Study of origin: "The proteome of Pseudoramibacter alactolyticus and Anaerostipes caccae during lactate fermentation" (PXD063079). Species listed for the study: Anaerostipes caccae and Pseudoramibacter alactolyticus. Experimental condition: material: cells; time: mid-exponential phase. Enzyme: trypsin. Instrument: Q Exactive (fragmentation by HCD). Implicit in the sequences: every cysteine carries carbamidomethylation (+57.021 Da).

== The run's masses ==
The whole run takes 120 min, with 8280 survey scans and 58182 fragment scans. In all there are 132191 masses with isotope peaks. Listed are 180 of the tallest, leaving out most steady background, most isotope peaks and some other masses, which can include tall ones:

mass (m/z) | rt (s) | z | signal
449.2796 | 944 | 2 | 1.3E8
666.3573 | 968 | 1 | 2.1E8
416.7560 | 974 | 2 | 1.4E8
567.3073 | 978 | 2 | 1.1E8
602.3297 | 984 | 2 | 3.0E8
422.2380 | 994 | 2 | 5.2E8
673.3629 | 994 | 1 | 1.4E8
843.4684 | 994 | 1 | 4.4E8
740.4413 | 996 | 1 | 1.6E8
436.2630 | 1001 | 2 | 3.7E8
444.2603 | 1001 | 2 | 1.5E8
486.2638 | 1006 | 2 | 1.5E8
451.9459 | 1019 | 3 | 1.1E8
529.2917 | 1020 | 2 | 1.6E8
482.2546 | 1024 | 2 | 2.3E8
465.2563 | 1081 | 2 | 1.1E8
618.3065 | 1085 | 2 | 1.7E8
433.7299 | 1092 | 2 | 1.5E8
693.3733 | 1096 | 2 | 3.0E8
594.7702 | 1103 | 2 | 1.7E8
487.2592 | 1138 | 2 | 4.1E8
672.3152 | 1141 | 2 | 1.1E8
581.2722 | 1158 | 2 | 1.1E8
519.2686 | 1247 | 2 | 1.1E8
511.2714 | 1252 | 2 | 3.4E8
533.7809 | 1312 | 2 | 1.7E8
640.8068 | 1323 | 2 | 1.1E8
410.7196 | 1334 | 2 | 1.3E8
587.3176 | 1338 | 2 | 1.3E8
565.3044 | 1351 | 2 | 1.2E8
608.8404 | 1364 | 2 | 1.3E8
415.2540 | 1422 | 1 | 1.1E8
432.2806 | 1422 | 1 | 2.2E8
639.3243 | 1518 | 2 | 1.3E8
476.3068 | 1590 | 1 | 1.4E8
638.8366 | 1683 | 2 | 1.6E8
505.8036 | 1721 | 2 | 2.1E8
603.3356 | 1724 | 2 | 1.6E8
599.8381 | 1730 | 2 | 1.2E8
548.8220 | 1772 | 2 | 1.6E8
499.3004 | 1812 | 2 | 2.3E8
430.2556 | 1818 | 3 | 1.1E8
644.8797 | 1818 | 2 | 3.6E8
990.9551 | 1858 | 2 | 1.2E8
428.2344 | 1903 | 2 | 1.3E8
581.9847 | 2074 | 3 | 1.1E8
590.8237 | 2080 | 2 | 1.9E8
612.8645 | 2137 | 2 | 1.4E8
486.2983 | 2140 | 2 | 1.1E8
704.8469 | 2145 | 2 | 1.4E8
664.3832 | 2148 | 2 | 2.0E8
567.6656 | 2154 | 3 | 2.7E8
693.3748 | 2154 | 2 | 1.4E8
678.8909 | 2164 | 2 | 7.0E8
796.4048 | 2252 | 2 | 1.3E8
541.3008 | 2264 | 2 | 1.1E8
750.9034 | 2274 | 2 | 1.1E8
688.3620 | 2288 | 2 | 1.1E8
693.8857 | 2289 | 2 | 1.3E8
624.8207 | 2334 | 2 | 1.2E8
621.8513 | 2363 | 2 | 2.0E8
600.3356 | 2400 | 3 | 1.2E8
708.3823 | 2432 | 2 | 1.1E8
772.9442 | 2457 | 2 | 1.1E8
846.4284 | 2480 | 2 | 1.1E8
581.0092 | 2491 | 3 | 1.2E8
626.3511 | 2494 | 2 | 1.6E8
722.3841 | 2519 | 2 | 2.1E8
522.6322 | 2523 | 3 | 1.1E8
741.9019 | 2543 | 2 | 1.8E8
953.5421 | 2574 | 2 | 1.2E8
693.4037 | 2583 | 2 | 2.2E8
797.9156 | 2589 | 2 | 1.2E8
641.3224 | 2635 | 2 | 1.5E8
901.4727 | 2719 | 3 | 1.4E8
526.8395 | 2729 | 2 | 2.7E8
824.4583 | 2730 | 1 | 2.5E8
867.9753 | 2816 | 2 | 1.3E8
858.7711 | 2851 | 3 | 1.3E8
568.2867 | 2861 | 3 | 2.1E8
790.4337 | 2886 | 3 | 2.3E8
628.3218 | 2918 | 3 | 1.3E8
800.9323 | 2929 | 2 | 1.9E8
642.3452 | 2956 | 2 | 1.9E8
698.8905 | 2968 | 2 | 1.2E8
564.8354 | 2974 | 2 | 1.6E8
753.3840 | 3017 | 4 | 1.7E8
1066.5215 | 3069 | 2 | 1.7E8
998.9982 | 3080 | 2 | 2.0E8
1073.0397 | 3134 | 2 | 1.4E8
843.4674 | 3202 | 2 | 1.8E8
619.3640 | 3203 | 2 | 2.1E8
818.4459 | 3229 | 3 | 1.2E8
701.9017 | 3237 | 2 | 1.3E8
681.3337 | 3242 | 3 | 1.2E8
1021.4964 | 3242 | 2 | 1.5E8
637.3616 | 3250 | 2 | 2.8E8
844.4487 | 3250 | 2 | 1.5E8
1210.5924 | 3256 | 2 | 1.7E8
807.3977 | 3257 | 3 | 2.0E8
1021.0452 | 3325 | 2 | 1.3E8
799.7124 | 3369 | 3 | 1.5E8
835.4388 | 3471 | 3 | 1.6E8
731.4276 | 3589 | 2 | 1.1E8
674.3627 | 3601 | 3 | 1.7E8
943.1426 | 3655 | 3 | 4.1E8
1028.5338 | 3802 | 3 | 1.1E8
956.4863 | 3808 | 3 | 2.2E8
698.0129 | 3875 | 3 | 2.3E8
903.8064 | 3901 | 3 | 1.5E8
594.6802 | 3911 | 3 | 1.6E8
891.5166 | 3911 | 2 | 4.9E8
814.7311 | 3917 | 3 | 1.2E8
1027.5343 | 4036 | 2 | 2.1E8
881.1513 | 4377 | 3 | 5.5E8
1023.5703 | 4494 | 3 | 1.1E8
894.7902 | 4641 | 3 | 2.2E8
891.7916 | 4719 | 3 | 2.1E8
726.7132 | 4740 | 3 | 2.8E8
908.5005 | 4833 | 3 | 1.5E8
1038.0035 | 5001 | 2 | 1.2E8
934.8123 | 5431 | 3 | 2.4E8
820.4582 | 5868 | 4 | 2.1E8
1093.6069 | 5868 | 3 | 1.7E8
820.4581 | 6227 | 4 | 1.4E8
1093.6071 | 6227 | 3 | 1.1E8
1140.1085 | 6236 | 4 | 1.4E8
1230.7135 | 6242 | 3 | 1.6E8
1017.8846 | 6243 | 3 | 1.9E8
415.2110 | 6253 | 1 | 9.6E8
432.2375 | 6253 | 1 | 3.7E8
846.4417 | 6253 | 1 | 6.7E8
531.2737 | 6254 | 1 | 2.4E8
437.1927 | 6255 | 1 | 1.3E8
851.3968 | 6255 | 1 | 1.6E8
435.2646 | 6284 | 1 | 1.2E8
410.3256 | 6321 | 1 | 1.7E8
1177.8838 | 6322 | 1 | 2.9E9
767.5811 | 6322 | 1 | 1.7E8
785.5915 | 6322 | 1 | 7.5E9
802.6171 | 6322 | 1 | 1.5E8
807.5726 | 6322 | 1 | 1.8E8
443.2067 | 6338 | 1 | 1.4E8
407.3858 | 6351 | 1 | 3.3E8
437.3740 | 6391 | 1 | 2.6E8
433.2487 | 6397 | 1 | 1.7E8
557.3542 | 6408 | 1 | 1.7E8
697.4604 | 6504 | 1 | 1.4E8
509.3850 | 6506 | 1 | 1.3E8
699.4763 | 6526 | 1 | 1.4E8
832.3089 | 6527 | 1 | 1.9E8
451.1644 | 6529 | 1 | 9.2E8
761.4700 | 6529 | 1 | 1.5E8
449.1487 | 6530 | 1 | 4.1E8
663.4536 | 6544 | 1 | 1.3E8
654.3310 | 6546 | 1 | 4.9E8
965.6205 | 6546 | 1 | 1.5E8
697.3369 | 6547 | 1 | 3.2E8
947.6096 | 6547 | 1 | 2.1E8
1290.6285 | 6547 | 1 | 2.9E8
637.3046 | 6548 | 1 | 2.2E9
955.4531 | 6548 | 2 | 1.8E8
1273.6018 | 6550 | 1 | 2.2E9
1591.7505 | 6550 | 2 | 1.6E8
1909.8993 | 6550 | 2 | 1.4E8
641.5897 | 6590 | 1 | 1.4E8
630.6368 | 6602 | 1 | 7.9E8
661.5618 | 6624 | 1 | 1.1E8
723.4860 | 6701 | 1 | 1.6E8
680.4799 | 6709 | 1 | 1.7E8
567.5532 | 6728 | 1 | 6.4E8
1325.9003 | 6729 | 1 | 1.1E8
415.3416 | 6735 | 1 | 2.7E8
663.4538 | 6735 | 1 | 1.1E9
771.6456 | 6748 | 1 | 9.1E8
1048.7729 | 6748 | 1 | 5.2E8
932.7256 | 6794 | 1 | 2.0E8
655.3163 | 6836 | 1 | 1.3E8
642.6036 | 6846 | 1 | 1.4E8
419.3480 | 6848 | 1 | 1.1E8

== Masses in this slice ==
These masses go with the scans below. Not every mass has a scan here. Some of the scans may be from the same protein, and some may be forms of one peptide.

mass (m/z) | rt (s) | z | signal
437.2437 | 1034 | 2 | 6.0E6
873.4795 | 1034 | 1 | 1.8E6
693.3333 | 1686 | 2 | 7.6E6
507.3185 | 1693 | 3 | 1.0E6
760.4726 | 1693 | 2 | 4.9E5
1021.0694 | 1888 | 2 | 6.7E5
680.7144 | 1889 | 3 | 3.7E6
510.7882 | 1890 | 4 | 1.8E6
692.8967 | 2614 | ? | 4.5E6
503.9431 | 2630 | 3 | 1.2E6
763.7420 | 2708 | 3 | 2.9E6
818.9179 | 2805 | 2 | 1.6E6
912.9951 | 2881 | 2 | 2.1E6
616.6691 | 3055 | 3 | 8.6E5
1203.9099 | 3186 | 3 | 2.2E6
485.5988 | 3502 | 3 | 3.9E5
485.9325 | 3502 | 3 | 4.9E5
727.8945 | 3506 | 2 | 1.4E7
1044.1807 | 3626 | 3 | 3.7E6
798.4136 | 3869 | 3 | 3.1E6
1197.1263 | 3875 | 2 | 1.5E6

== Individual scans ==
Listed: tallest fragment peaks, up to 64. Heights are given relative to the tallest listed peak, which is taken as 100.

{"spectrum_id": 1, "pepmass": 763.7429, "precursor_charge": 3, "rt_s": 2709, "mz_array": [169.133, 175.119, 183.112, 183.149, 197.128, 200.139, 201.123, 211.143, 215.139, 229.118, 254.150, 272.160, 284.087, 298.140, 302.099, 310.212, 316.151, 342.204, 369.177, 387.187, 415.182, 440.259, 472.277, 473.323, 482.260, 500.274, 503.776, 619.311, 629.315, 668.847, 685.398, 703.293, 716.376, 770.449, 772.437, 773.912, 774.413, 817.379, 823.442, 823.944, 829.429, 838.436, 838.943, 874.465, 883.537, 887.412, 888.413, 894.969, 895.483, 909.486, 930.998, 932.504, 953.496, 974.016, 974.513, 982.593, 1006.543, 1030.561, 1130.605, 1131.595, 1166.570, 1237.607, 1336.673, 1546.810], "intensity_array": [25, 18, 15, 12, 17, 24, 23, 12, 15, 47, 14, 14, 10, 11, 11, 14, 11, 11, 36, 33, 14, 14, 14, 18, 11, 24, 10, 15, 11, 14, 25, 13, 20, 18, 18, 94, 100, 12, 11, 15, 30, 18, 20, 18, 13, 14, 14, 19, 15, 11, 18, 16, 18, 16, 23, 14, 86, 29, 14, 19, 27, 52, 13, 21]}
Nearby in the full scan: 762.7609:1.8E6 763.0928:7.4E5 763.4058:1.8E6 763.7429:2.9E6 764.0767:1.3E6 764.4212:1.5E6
Fragment ions: 774.41 (y14++ isotope); 773.91 (y14++); 1006.54 (y9); 1237.61 (y11); 229.12 (b2); 387.19 (internal-DLSA); 829.43 (y15-H2O++); 1030.56 (y19++); 1166.57 (y10); 685.40 (y6); 500.27 (b5); 201.12 (a2); 974.51 (y18++ isotope); 1546.81 (y14); 838.94 (y15++ isotope); 716.38 (y13-H2O++); 894.97 (y16++); 772.44 (y7); 175.12 (y1); 473.32 (y4); 838.44 (y15++); 974.02 (y18++); 619.31 (y11++); 310.21 (internal-PLV); 668.85 (y12++); 254.15 (internal-LSA-H2O); 272.16 (internal-LSA); 472.28 (a5); 1336.67 (y12); 183.15 (internal-PL-CO); 211.14 (internal-PL); 298.14 (internal-DLS-H2O); 342.20 (b3); 909.49 (y8); 316.15 (internal-DLS); 482.26 (b5-H2O); 503.78 (y9++)
ID: IDLSALEPLVACPHSPDAVKR via the M+1 peak
Probability correct: 0.99
Lower-ranked matches: -

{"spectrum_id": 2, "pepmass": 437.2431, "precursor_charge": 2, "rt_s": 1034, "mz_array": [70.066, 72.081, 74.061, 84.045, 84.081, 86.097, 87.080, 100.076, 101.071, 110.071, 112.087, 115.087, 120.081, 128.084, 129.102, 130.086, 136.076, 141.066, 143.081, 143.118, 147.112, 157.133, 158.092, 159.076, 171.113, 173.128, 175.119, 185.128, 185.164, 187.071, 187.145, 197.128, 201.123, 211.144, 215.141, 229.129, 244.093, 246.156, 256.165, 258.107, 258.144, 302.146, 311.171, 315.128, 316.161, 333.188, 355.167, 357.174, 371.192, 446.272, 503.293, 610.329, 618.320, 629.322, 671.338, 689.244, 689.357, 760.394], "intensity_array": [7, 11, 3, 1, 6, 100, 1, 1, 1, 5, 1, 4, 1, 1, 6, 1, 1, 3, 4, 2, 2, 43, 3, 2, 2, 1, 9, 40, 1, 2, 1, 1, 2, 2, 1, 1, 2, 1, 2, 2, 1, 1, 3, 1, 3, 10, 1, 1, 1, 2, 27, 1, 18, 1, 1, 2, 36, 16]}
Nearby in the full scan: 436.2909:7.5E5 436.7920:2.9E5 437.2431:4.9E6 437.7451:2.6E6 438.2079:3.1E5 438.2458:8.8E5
Fragment ions: 86.10 (imm(L/I)); 157.13 (a2); 185.13 (b2); 689.36 (y7); 503.29 (y5); 618.32 (y6); 760.39 (y8); 333.19 (y3); 175.12 (y1); 115.09 (internal-AA-CO); 143.08 (internal-AA); 316.16 (y3-NH3); 158.09 (y1-NH3); 141.07 (internal-SA-H2O); 446.27 (y4); 159.08 (internal-SA); 256.17 (b3); 244.09 (internal-ADG); 187.07 (internal-AD); 143.12 (internal-GI-CO); 201.12 (internal-IS); 258.11 (internal-AAD); 171.11 (internal-GI); 112.09 (imm(R-NH3)); 357.17 (internal-ADGI); 173.13 (internal-IS-CO); 371.19 (b4); 246.16 (y2); 229.13 (y2-NH3); 315.13 (internal-AADG); 258.14 (internal-GIS)
ID: LAADGISAR
Probability correct: 0.99
Lower-ranked matches: -

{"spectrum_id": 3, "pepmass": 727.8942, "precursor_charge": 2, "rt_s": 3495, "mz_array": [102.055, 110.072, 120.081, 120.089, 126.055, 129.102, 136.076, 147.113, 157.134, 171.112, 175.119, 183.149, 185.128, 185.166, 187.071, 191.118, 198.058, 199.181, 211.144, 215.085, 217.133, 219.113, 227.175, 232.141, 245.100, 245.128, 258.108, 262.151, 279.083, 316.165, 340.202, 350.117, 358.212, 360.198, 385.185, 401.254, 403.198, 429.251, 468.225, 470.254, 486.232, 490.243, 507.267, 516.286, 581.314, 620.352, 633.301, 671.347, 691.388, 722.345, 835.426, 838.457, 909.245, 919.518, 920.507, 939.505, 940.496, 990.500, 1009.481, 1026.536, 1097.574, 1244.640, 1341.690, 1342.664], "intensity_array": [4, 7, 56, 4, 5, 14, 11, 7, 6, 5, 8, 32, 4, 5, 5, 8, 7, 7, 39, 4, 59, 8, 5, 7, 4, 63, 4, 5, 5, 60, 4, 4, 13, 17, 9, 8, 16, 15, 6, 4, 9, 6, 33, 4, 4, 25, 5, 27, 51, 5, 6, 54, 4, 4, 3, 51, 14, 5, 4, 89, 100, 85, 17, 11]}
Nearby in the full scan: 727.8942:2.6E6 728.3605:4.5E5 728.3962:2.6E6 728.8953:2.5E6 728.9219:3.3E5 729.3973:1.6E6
Fragment ions: 1097.57 (y11); 1026.54 (y10); 1244.64 (y12); 245.13 (internal-PF); 316.17 (internal-PFA); 217.13 (internal-PF-CO); 120.08 (imm(F)); 838.46 (y8); 939.51 (y9); 691.39 (y7); 211.14 (b2); 507.27 (y5); 183.15 (a2); 671.35 (y13++); 620.35 (y6); 360.20 (y4); 1341.69 (y13); 403.20 (internal-PFAS); 429.25 (b4); 358.21 (b3); 175.12 (y1); 191.12 (internal-FA-CO); 401.25 (a4); 219.11 (internal-FA); 232.14 (y2); 157.13 (internal-AI-CO); 490.24 (y5-NH3); 340.20 (b3-H2O); 185.13 (internal-AI); 516.29 (b5); 470.25 (y9++)
ID: IPFASTFAIFGAGR
Probability correct: 0.99
Lower-ranked matches: -

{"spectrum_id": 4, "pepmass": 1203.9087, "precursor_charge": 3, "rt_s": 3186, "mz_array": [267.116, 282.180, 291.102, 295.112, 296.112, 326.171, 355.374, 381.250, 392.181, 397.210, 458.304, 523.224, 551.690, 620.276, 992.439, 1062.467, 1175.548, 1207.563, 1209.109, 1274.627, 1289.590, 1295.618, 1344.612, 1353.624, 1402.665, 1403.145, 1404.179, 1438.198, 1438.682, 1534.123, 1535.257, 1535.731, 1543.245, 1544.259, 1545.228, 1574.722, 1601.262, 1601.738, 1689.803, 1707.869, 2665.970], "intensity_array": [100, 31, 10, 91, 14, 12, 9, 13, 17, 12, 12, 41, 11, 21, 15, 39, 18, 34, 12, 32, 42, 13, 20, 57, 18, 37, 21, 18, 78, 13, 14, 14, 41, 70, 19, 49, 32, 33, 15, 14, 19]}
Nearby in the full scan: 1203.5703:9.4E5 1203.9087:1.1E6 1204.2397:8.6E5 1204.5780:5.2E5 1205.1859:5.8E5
Fragment ions: 267.12 (a2); 295.11 (b2); 523.22 (b4); 1543.25 (y26++); 1062.47 (y9); 1207.56 (y20++); 1274.63 (y11); 282.18 (internal-PIA); 620.28 (b5); 1344.61 (y22-NH3++); 1402.67 (y23++); 1175.55 (y10); 392.18 (internal-YID); 381.25 (internal-PIAV); 397.21 (internal-DPIA); 326.17 (internal-IDP)
ID: MYIDPIAVQYPENLRDDHYVIATYYCATGR via the M+2 peak
Probability correct: 0.50
Lower-ranked matches: MYIDPIAVQYPEN[Deamidated]LRDDHYVIATYYCATGR via the M+1 peak 0.30; MYIDPIAVQ[Deamidated]YPENLRDDHYVIATYYCATGR via the M+1 peak 0.10

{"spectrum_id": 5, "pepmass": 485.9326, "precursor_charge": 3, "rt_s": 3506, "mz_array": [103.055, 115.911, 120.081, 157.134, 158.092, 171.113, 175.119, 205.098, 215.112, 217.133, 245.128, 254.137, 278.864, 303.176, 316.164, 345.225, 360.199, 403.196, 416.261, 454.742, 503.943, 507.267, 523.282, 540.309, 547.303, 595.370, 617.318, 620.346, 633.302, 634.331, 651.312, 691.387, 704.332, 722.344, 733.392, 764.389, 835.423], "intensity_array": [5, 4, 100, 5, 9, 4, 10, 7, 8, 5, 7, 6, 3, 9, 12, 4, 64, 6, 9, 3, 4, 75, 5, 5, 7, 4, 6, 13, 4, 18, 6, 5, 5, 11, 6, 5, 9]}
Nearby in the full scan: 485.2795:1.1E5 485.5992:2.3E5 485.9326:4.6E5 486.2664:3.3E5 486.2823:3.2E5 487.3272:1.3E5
Fragment ions: 120.08 (imm(F)); 507.27 (y5); 360.20 (y4); 620.35 (y6); 316.16 (internal-PFA); 175.12 (y1); 303.18 (y3); 835.42 (b8); 158.09 (y1-NH3); 215.11 (y2-NH3); 245.13 (internal-PF); 205.10 (internal-FG); 617.32 (b6); 254.14 (y5++); 651.31 (internal-PFASTF); 403.20 (internal-PFAS); 764.39 (b7); 691.39 (y7); 217.13 (internal-PF-CO)
ID: IPFASTFAIFGAGR via the M+1 peak
Probability correct: 0.99
Lower-ranked matches: -

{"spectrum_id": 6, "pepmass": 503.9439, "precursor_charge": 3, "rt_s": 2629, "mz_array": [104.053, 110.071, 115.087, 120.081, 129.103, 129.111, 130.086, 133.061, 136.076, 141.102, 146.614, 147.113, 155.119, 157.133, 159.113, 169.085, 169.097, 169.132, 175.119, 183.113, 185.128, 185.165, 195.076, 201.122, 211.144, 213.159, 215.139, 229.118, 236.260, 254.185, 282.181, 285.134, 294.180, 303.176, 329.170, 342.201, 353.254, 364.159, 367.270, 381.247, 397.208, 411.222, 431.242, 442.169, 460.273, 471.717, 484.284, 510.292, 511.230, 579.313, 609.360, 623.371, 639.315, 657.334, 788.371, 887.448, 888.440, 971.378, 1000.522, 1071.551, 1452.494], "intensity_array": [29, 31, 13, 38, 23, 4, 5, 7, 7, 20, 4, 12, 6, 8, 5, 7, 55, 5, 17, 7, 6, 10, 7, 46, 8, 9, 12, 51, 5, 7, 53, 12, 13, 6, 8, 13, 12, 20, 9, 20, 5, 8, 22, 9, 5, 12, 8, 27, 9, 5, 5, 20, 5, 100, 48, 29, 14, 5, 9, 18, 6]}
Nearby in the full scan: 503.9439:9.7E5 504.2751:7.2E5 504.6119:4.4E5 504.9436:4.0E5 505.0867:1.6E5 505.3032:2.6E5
Fragment ions: 657.33 (y5); 169.10 (internal-PA); 282.18 (internal-LPA); 229.12 (b2); 788.37 (y6); 201.12 (a2); 120.08 (imm(F)); 110.07 (imm(H)); 104.05 (imm(M)); 887.45 (y7); 510.29 (b5); 129.10 (y1-H2O); 431.24 (y3); 381.25 (internal-PAIV); 141.10 (internal-PA-CO); 364.16 (internal-PEH); 623.37 (b6); 1071.55 (y9); 342.20 (b3); 294.18 (y2); 285.13 (internal-HF); 147.11 (y1); 185.17 (internal-IV-CO); 511.23 (internal-PEHF); 1000.52 (y8); 213.16 (internal-IV); 157.13 (internal-AI-CO); 411.22 (internal-ELPA); 329.17 (y5++); 211.14 (internal-LP); 185.13 (internal-AI); 130.09 (y1-NH3); 639.32 (y5-H2O)
ID: VELPAIVMPEHFK
Probability correct: 0.99
Lower-ranked matches: -

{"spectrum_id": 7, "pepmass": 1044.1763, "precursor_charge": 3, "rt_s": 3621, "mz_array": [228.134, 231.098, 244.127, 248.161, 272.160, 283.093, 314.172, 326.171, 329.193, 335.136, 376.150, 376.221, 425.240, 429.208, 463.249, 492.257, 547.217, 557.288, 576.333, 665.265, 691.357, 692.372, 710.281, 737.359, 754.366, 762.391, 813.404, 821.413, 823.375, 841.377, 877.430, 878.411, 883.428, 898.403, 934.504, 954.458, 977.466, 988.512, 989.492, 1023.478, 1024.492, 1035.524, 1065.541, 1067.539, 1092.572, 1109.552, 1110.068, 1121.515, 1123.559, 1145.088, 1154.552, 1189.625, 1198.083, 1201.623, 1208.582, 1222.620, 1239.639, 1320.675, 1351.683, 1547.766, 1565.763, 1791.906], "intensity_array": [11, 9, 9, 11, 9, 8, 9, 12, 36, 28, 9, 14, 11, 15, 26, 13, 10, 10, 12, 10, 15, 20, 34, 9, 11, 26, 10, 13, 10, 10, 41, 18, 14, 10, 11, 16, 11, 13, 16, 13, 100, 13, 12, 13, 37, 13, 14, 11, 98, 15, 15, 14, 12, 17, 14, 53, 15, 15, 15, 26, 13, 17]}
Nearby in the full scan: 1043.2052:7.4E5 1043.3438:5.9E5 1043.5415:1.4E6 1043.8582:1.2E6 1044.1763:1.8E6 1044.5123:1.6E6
Fragment ions: 1024.49 (y10); 1123.56 (y11); 1222.62 (y12); 877.43 (y9); 710.28 (b6-H2O); 335.14 (internal-YGN); 1547.77 (y15); 762.39 (y8); 463.25 (y5); 1201.62 (y23++); 954.46 (b17++); 429.21 (internal-GKEN); 691.36 (y7); 1154.55 (b10); 1145.09 (y22++); 376.22 (y4); 988.51 (y19++); 1109.55 (y21++); 326.17 (internal-PDI); 576.33 (y6); 425.24 (internal-PDIV); 248.16 (y2); 841.38 (b7); 823.38 (b7-H2O); 547.22 (b5-H2O); 231.10 (b2); 314.17 (internal-LAE); 376.15 (b3-H2O)
ID: ETYGNYLAELGKENPDIVVFDADLSGATK via the M+1 peak
Probability correct: 0.98
Lower-ranked matches: -

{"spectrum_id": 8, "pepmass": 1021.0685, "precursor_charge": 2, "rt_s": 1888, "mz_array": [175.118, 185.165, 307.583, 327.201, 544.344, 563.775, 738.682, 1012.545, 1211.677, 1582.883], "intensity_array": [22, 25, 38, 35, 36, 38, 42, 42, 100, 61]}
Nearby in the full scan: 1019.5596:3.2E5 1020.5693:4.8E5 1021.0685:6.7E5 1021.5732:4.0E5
Fragment ions: 1211.68 (y12); 1582.88 (y16); 544.34 (y6); 327.20 (b3); 185.17 (a2)
ID: VLNMGSVKPIDRDAIAAAAK via the M+1 peak
Probability correct: 0.60
Lower-ranked matches: -

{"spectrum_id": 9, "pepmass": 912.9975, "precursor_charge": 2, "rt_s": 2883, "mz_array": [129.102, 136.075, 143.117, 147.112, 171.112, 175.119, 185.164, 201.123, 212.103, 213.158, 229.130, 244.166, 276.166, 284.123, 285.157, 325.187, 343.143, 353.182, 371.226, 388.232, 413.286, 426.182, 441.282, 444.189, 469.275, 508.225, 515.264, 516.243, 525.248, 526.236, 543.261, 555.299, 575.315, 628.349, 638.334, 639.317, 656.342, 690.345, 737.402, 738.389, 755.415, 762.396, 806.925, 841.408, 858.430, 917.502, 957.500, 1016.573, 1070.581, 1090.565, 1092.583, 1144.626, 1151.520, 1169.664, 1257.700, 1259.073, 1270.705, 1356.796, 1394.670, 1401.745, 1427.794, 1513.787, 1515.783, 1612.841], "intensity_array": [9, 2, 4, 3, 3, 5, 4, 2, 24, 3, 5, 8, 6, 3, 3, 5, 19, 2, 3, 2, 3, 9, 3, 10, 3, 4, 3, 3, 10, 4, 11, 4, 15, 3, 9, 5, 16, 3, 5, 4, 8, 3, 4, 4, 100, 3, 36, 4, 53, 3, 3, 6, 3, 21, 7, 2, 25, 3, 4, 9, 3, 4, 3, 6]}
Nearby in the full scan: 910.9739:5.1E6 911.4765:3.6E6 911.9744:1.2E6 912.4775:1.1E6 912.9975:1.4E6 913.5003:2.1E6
Fragment ions: 858.43 (y8); 1070.58 (y10); 957.50 (y9); 1270.71 (y12); 212.10 (internal-PN); 1169.66 (y11); 343.14 (internal-PNM); 656.34 (b6); 575.32 (y5); 543.26 (internal-PNMTV); 444.19 (internal-PNMT); 1401.75 (y13); 638.33 (b6-H2O); 755.42 (b7); 276.17 (y2); 1612.84 (y15); 737.40 (b7-H2O); 175.12 (y1); 639.32 (b6-NH3); 325.19 (internal-LPN); 806.93 (y15++); 738.39 (b7-NH3); 143.12 (internal-AV-CO); 185.16 (a2); 841.41 (y8-NH3); 555.30 (b5); 171.11 (internal-AV); 628.35 (a6); 1515.78 (y14); 284.12 (internal-PAD); 690.35 (y6); 213.16 (b2); 201.12 (internal-TV)
ID: VLPNMTVLVPADAVETR
Probability correct: 0.99
Lower-ranked matches: -

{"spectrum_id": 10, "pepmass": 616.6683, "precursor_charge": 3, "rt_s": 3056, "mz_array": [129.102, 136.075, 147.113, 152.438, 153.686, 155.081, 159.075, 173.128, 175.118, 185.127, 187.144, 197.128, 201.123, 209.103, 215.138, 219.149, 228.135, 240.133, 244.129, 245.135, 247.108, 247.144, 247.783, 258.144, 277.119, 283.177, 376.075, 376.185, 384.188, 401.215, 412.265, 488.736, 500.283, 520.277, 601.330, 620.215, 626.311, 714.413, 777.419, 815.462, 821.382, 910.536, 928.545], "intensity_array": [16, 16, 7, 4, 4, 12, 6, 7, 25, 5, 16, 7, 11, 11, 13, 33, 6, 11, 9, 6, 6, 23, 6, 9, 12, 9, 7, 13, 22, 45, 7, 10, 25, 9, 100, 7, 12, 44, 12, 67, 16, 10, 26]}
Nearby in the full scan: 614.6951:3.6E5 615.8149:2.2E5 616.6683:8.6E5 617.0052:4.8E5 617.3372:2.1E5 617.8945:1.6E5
Fragment ions: 601.33 (y5); 815.46 (y7); 401.22 (y3); 714.41 (y6); 219.15 (a2); 928.55 (y8); 175.12 (y1); 500.28 (y4); 247.14 (b2); 384.19 (y3-NH3); 136.08 (imm(Y)); 187.14 (internal-LT-CO); 821.38 (b8); 215.14 (internal-LT); 376.19 (b3); 155.08 (internal-GP); 277.12 (internal-FE); 201.12 (internal-TV); 910.54 (y8-H2O); 197.13 (internal-VP); 173.13 (internal-TV-CO)
ID: VFEYAGPGVLTLTVPER
Probability correct: 0.99
Lower-ranked matches: -

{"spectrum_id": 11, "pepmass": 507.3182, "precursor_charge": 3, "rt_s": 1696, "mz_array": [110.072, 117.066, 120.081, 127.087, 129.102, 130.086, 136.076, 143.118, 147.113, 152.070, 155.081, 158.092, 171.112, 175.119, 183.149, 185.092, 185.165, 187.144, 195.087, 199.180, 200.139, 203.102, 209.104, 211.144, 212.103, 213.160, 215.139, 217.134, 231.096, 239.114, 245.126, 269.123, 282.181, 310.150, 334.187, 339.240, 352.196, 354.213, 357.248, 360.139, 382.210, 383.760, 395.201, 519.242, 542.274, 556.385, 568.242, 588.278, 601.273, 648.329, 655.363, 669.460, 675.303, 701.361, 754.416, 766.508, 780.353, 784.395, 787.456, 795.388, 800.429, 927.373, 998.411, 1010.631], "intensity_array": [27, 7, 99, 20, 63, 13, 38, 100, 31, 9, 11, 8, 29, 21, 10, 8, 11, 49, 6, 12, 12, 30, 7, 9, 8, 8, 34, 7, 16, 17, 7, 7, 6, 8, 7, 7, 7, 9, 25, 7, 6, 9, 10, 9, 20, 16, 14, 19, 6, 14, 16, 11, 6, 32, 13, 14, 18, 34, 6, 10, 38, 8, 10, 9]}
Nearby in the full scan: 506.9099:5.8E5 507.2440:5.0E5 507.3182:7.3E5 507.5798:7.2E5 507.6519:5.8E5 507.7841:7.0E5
Fragment ions: 120.08 (imm(F)); 129.10 (y1-H2O); 147.11 (y1); 357.25 (y3); 127.09 (a2); 556.39 (y5); 766.51 (y7); 754.42 (b7); 130.09 (y1-NH3); 155.08 (b2); 669.46 (y6); 354.21 (a4); 383.76 (y7++); 1010.63 (y9); 269.12 (b3); 339.24 (y3-H2O); 382.21 (b4); 282.18 (internal-PLA)
ID: GPNIKPFPLAKPLK
Probability correct: 0.99
Lower-ranked matches: -

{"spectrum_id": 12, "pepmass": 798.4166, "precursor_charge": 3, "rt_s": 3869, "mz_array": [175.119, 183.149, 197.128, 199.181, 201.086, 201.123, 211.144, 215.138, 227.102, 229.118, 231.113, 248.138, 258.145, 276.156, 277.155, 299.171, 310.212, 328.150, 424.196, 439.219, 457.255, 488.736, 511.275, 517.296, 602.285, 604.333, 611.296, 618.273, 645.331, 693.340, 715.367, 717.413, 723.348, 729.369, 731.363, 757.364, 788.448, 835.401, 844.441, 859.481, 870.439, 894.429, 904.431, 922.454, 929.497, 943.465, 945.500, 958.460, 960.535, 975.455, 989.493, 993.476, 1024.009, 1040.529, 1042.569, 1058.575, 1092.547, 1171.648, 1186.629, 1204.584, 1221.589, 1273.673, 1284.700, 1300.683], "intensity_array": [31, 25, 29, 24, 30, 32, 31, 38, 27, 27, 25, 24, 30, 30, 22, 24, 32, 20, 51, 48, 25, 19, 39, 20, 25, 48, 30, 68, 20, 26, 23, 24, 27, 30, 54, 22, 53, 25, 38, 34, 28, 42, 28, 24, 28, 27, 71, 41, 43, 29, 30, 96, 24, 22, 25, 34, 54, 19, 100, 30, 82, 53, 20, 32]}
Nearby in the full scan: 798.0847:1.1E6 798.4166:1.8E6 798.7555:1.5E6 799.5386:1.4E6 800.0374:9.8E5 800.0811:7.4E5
Fragment ions: 1186.63 (y12); 618.27 (b7); 731.36 (b8); 1273.67 (y13); 788.45 (y8); 604.33 (y6); 960.54 (y10); 894.43 (b9); 859.48 (y9); 989.49 (b10-H2O); 258.15 (internal-GTV); 717.41 (y7); 328.15 (internal-PET); 517.30 (y5)
ID: SGTVSADIYLLSPETAAISAIEGK
Probability correct: 0.85
Lower-ranked matches: -

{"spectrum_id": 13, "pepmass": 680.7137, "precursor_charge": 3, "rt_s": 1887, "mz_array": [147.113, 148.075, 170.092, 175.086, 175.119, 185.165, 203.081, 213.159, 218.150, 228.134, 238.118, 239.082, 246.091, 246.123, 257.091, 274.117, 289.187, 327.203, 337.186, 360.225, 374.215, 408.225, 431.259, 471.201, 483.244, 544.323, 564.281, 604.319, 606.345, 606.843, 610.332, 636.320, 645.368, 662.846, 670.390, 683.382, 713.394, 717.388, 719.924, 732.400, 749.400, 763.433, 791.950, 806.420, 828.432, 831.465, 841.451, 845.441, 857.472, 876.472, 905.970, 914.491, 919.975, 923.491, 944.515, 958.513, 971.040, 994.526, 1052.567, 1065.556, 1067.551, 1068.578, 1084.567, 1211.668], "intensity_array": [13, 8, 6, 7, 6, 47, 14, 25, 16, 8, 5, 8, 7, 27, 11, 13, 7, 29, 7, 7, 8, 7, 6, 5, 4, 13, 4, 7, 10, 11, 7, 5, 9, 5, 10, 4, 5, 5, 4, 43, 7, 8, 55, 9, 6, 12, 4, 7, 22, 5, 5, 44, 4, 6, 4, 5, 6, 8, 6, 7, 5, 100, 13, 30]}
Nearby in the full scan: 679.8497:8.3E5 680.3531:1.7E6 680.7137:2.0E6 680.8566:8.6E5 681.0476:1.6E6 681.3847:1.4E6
Fragment ions: 791.95 (y16++); 185.17 (a2); 914.49 (y18++); 1211.67 (y12); 327.20 (b3); 213.16 (b2); 857.47 (y17++); 218.15 (y2); 147.11 (y1); 606.84 (y12++ isotope); 670.39 (y13++); 606.35 (y12++); 763.43 (y15++); 228.13 (internal-LN); 360.23 (y4); 246.09 (internal-NM); 289.19 (y3); 971.04 (y19++); 431.26 (y5); 876.47 (b17++); 905.97 (y18-NH3++); 719.92 (y14++)
ID: VLNMGSVKPIDRDAIAAAAK
Probability correct: 0.99
Lower-ranked matches: -

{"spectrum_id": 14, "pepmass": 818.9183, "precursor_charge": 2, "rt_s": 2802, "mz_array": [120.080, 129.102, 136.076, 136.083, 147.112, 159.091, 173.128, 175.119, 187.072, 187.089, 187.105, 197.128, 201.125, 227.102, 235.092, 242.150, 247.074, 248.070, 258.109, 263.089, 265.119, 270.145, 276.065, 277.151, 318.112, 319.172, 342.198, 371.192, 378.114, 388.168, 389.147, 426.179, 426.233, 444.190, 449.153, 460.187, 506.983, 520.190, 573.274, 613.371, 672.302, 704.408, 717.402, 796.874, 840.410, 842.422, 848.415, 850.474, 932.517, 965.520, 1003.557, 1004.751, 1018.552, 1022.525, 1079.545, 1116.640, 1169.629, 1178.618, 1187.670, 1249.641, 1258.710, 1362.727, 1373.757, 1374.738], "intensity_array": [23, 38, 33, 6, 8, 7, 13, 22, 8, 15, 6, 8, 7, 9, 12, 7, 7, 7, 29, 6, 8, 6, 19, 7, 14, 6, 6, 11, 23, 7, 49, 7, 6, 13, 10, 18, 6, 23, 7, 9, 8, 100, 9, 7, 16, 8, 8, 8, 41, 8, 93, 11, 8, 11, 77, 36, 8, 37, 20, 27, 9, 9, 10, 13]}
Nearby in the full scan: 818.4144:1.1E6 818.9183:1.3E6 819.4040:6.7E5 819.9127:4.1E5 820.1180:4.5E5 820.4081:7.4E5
Fragment ions: 704.41 (y6); 1003.56 (y9); 389.15 (internal-MDAA); 932.52 (y8); 1116.64 (y10); 136.08 (imm(Y)); 258.11 (internal-DAA); 520.19 (b5); 378.11 (b3); 175.12 (y1); 1187.67 (y11); 318.11 (internal-MDA); 235.09 (a2); 371.19 (internal-DAAI); 1373.76 (y13); 449.15 (b4); 1258.71 (y12); 263.09 (b2)
ID: MMDAAIAIDGPVYIR via the M+1 peak
Probability correct: 0.99
Lower-ranked matches: -

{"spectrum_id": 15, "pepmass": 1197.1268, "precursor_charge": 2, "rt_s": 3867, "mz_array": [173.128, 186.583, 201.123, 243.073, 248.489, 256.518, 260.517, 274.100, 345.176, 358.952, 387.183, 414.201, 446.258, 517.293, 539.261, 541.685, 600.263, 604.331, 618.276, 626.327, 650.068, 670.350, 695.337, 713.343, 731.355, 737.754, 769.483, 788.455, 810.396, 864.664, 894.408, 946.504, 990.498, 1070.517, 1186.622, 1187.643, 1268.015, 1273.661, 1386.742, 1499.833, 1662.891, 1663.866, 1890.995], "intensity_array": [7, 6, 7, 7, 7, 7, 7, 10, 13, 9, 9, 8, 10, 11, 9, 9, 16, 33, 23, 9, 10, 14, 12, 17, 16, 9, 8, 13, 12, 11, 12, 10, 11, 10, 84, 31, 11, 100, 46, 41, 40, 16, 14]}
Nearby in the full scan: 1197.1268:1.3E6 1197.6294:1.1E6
Same neutral mass as scan 12, in a different charge state and at about the same time. The peaks in common include that scan's b7, b8, y5, y6, y8, y12 and y13.
Fragment ions: 1273.66 (y13); 1186.62 (y12); 1386.74 (y14); 1499.83 (y15); 1662.89 (y16); 604.33 (y6); 618.28 (b7); 713.34 (b8-H2O); 600.26 (b7-H2O); 731.36 (b8); 1891.00 (y18); 788.46 (y8); 345.18 (b4); 894.41 (b9); 517.29 (y5); 446.26 (y4); 274.10 (internal-SAD); 387.18 (internal-SADI); 414.20 (b5-H2O); 201.12 (internal-TV); 173.13 (internal-TV-CO)
ID: SGTVSADIYLLSPETAAISAIEGK
Probability correct: 0.99
Lower-ranked matches: -

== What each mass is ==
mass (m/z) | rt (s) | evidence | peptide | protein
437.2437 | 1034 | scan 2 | LAADGISAR | Transketolase, pyridine binding domain protein (E6MH37)
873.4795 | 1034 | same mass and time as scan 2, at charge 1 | LAADGISAR | Transketolase, pyridine binding domain protein (E6MH37)
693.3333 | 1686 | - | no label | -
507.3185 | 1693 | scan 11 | GPNIKPFPLAKPLK | Putative aconitate hydratase (E6MEA8)
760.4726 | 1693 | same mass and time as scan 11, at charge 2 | GPNIKPFPLAKPLK | Putative aconitate hydratase (E6MEA8)
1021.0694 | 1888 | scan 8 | VLNMGSVKPIDRDAIAAAAK via the M+1 peak (uncertain) | Transketolase, pyridine binding domain protein (E6MH37), if the peptide is right
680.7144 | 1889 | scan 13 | VLNMGSVKPIDRDAIAAAAK | Transketolase, pyridine binding domain protein (E6MH37)
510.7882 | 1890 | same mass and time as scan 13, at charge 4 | VLNMGSVKPIDRDAIAAAAK | Transketolase, pyridine binding domain protein (E6MH37)
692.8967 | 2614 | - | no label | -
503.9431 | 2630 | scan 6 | VELPAIVMPEHFK | Putative aconitate hydratase (E6MEA8)
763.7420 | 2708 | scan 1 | IDLSALEPLVACPHSPDAVKR via the M+1 peak | Putative aconitate hydratase (E6MEA8)
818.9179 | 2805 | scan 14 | MMDAAIAIDGPVYIR via the M+1 peak | Transketolase, pyridine binding domain protein (E6MH37)
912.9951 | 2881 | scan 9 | VLPNMTVLVPADAVETR | Transketolase, pyridine binding domain protein (E6MH37)
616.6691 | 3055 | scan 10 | VFEYAGPGVLTLTVPER | Putative aconitate hydratase (E6MEA8)
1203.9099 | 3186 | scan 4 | MYIDPIAVQYPENLRDDHYVIATYYCATGR via the M+2 peak (uncertain) | Ribulose bisphosphate carboxylase large chain, catalytic domain protein (E6MJM2)
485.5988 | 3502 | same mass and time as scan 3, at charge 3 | IPFASTFAIFGAGR | Transketolase, pyridine binding domain protein (E6MH37)
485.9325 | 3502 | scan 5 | IPFASTFAIFGAGR via the M+1 peak | Transketolase, pyridine binding domain protein (E6MH37)
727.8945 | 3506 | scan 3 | IPFASTFAIFGAGR | Transketolase, pyridine binding domain protein (E6MH37)
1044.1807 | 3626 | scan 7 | ETYGNYLAELGKENPDIVVFDADLSGATK via the M+1 peak | Transketolase, pyridine binding domain protein (E6MH37)
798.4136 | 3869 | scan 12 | SGTVSADIYLLSPETAAISAIEGK | Putative aconitate hydratase (E6MEA8)
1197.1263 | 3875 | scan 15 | SGTVSADIYLLSPETAAISAIEGK | Putative aconitate hydratase (E6MEA8)

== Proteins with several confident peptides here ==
- Scans 1, 6, 10, 11, 12 and 15: 5 peptides of Putative aconitate hydratase (HMP0721_0341, E6MEA8). These scans cover residues 191-207, 260-280, 385-408, 416-428 and 449-462 of its 642 residues.
- Scans 2, 3, 5, 7, 9, 13 and 14: 6 peptides of Transketolase, pyridine binding domain protein (HMP0721_1322, E6MH37). These scans cover residues 8-36, 71-84, 129-145, 147-161 and 210-238 of its 311 residues. Scan 8 may belong here too.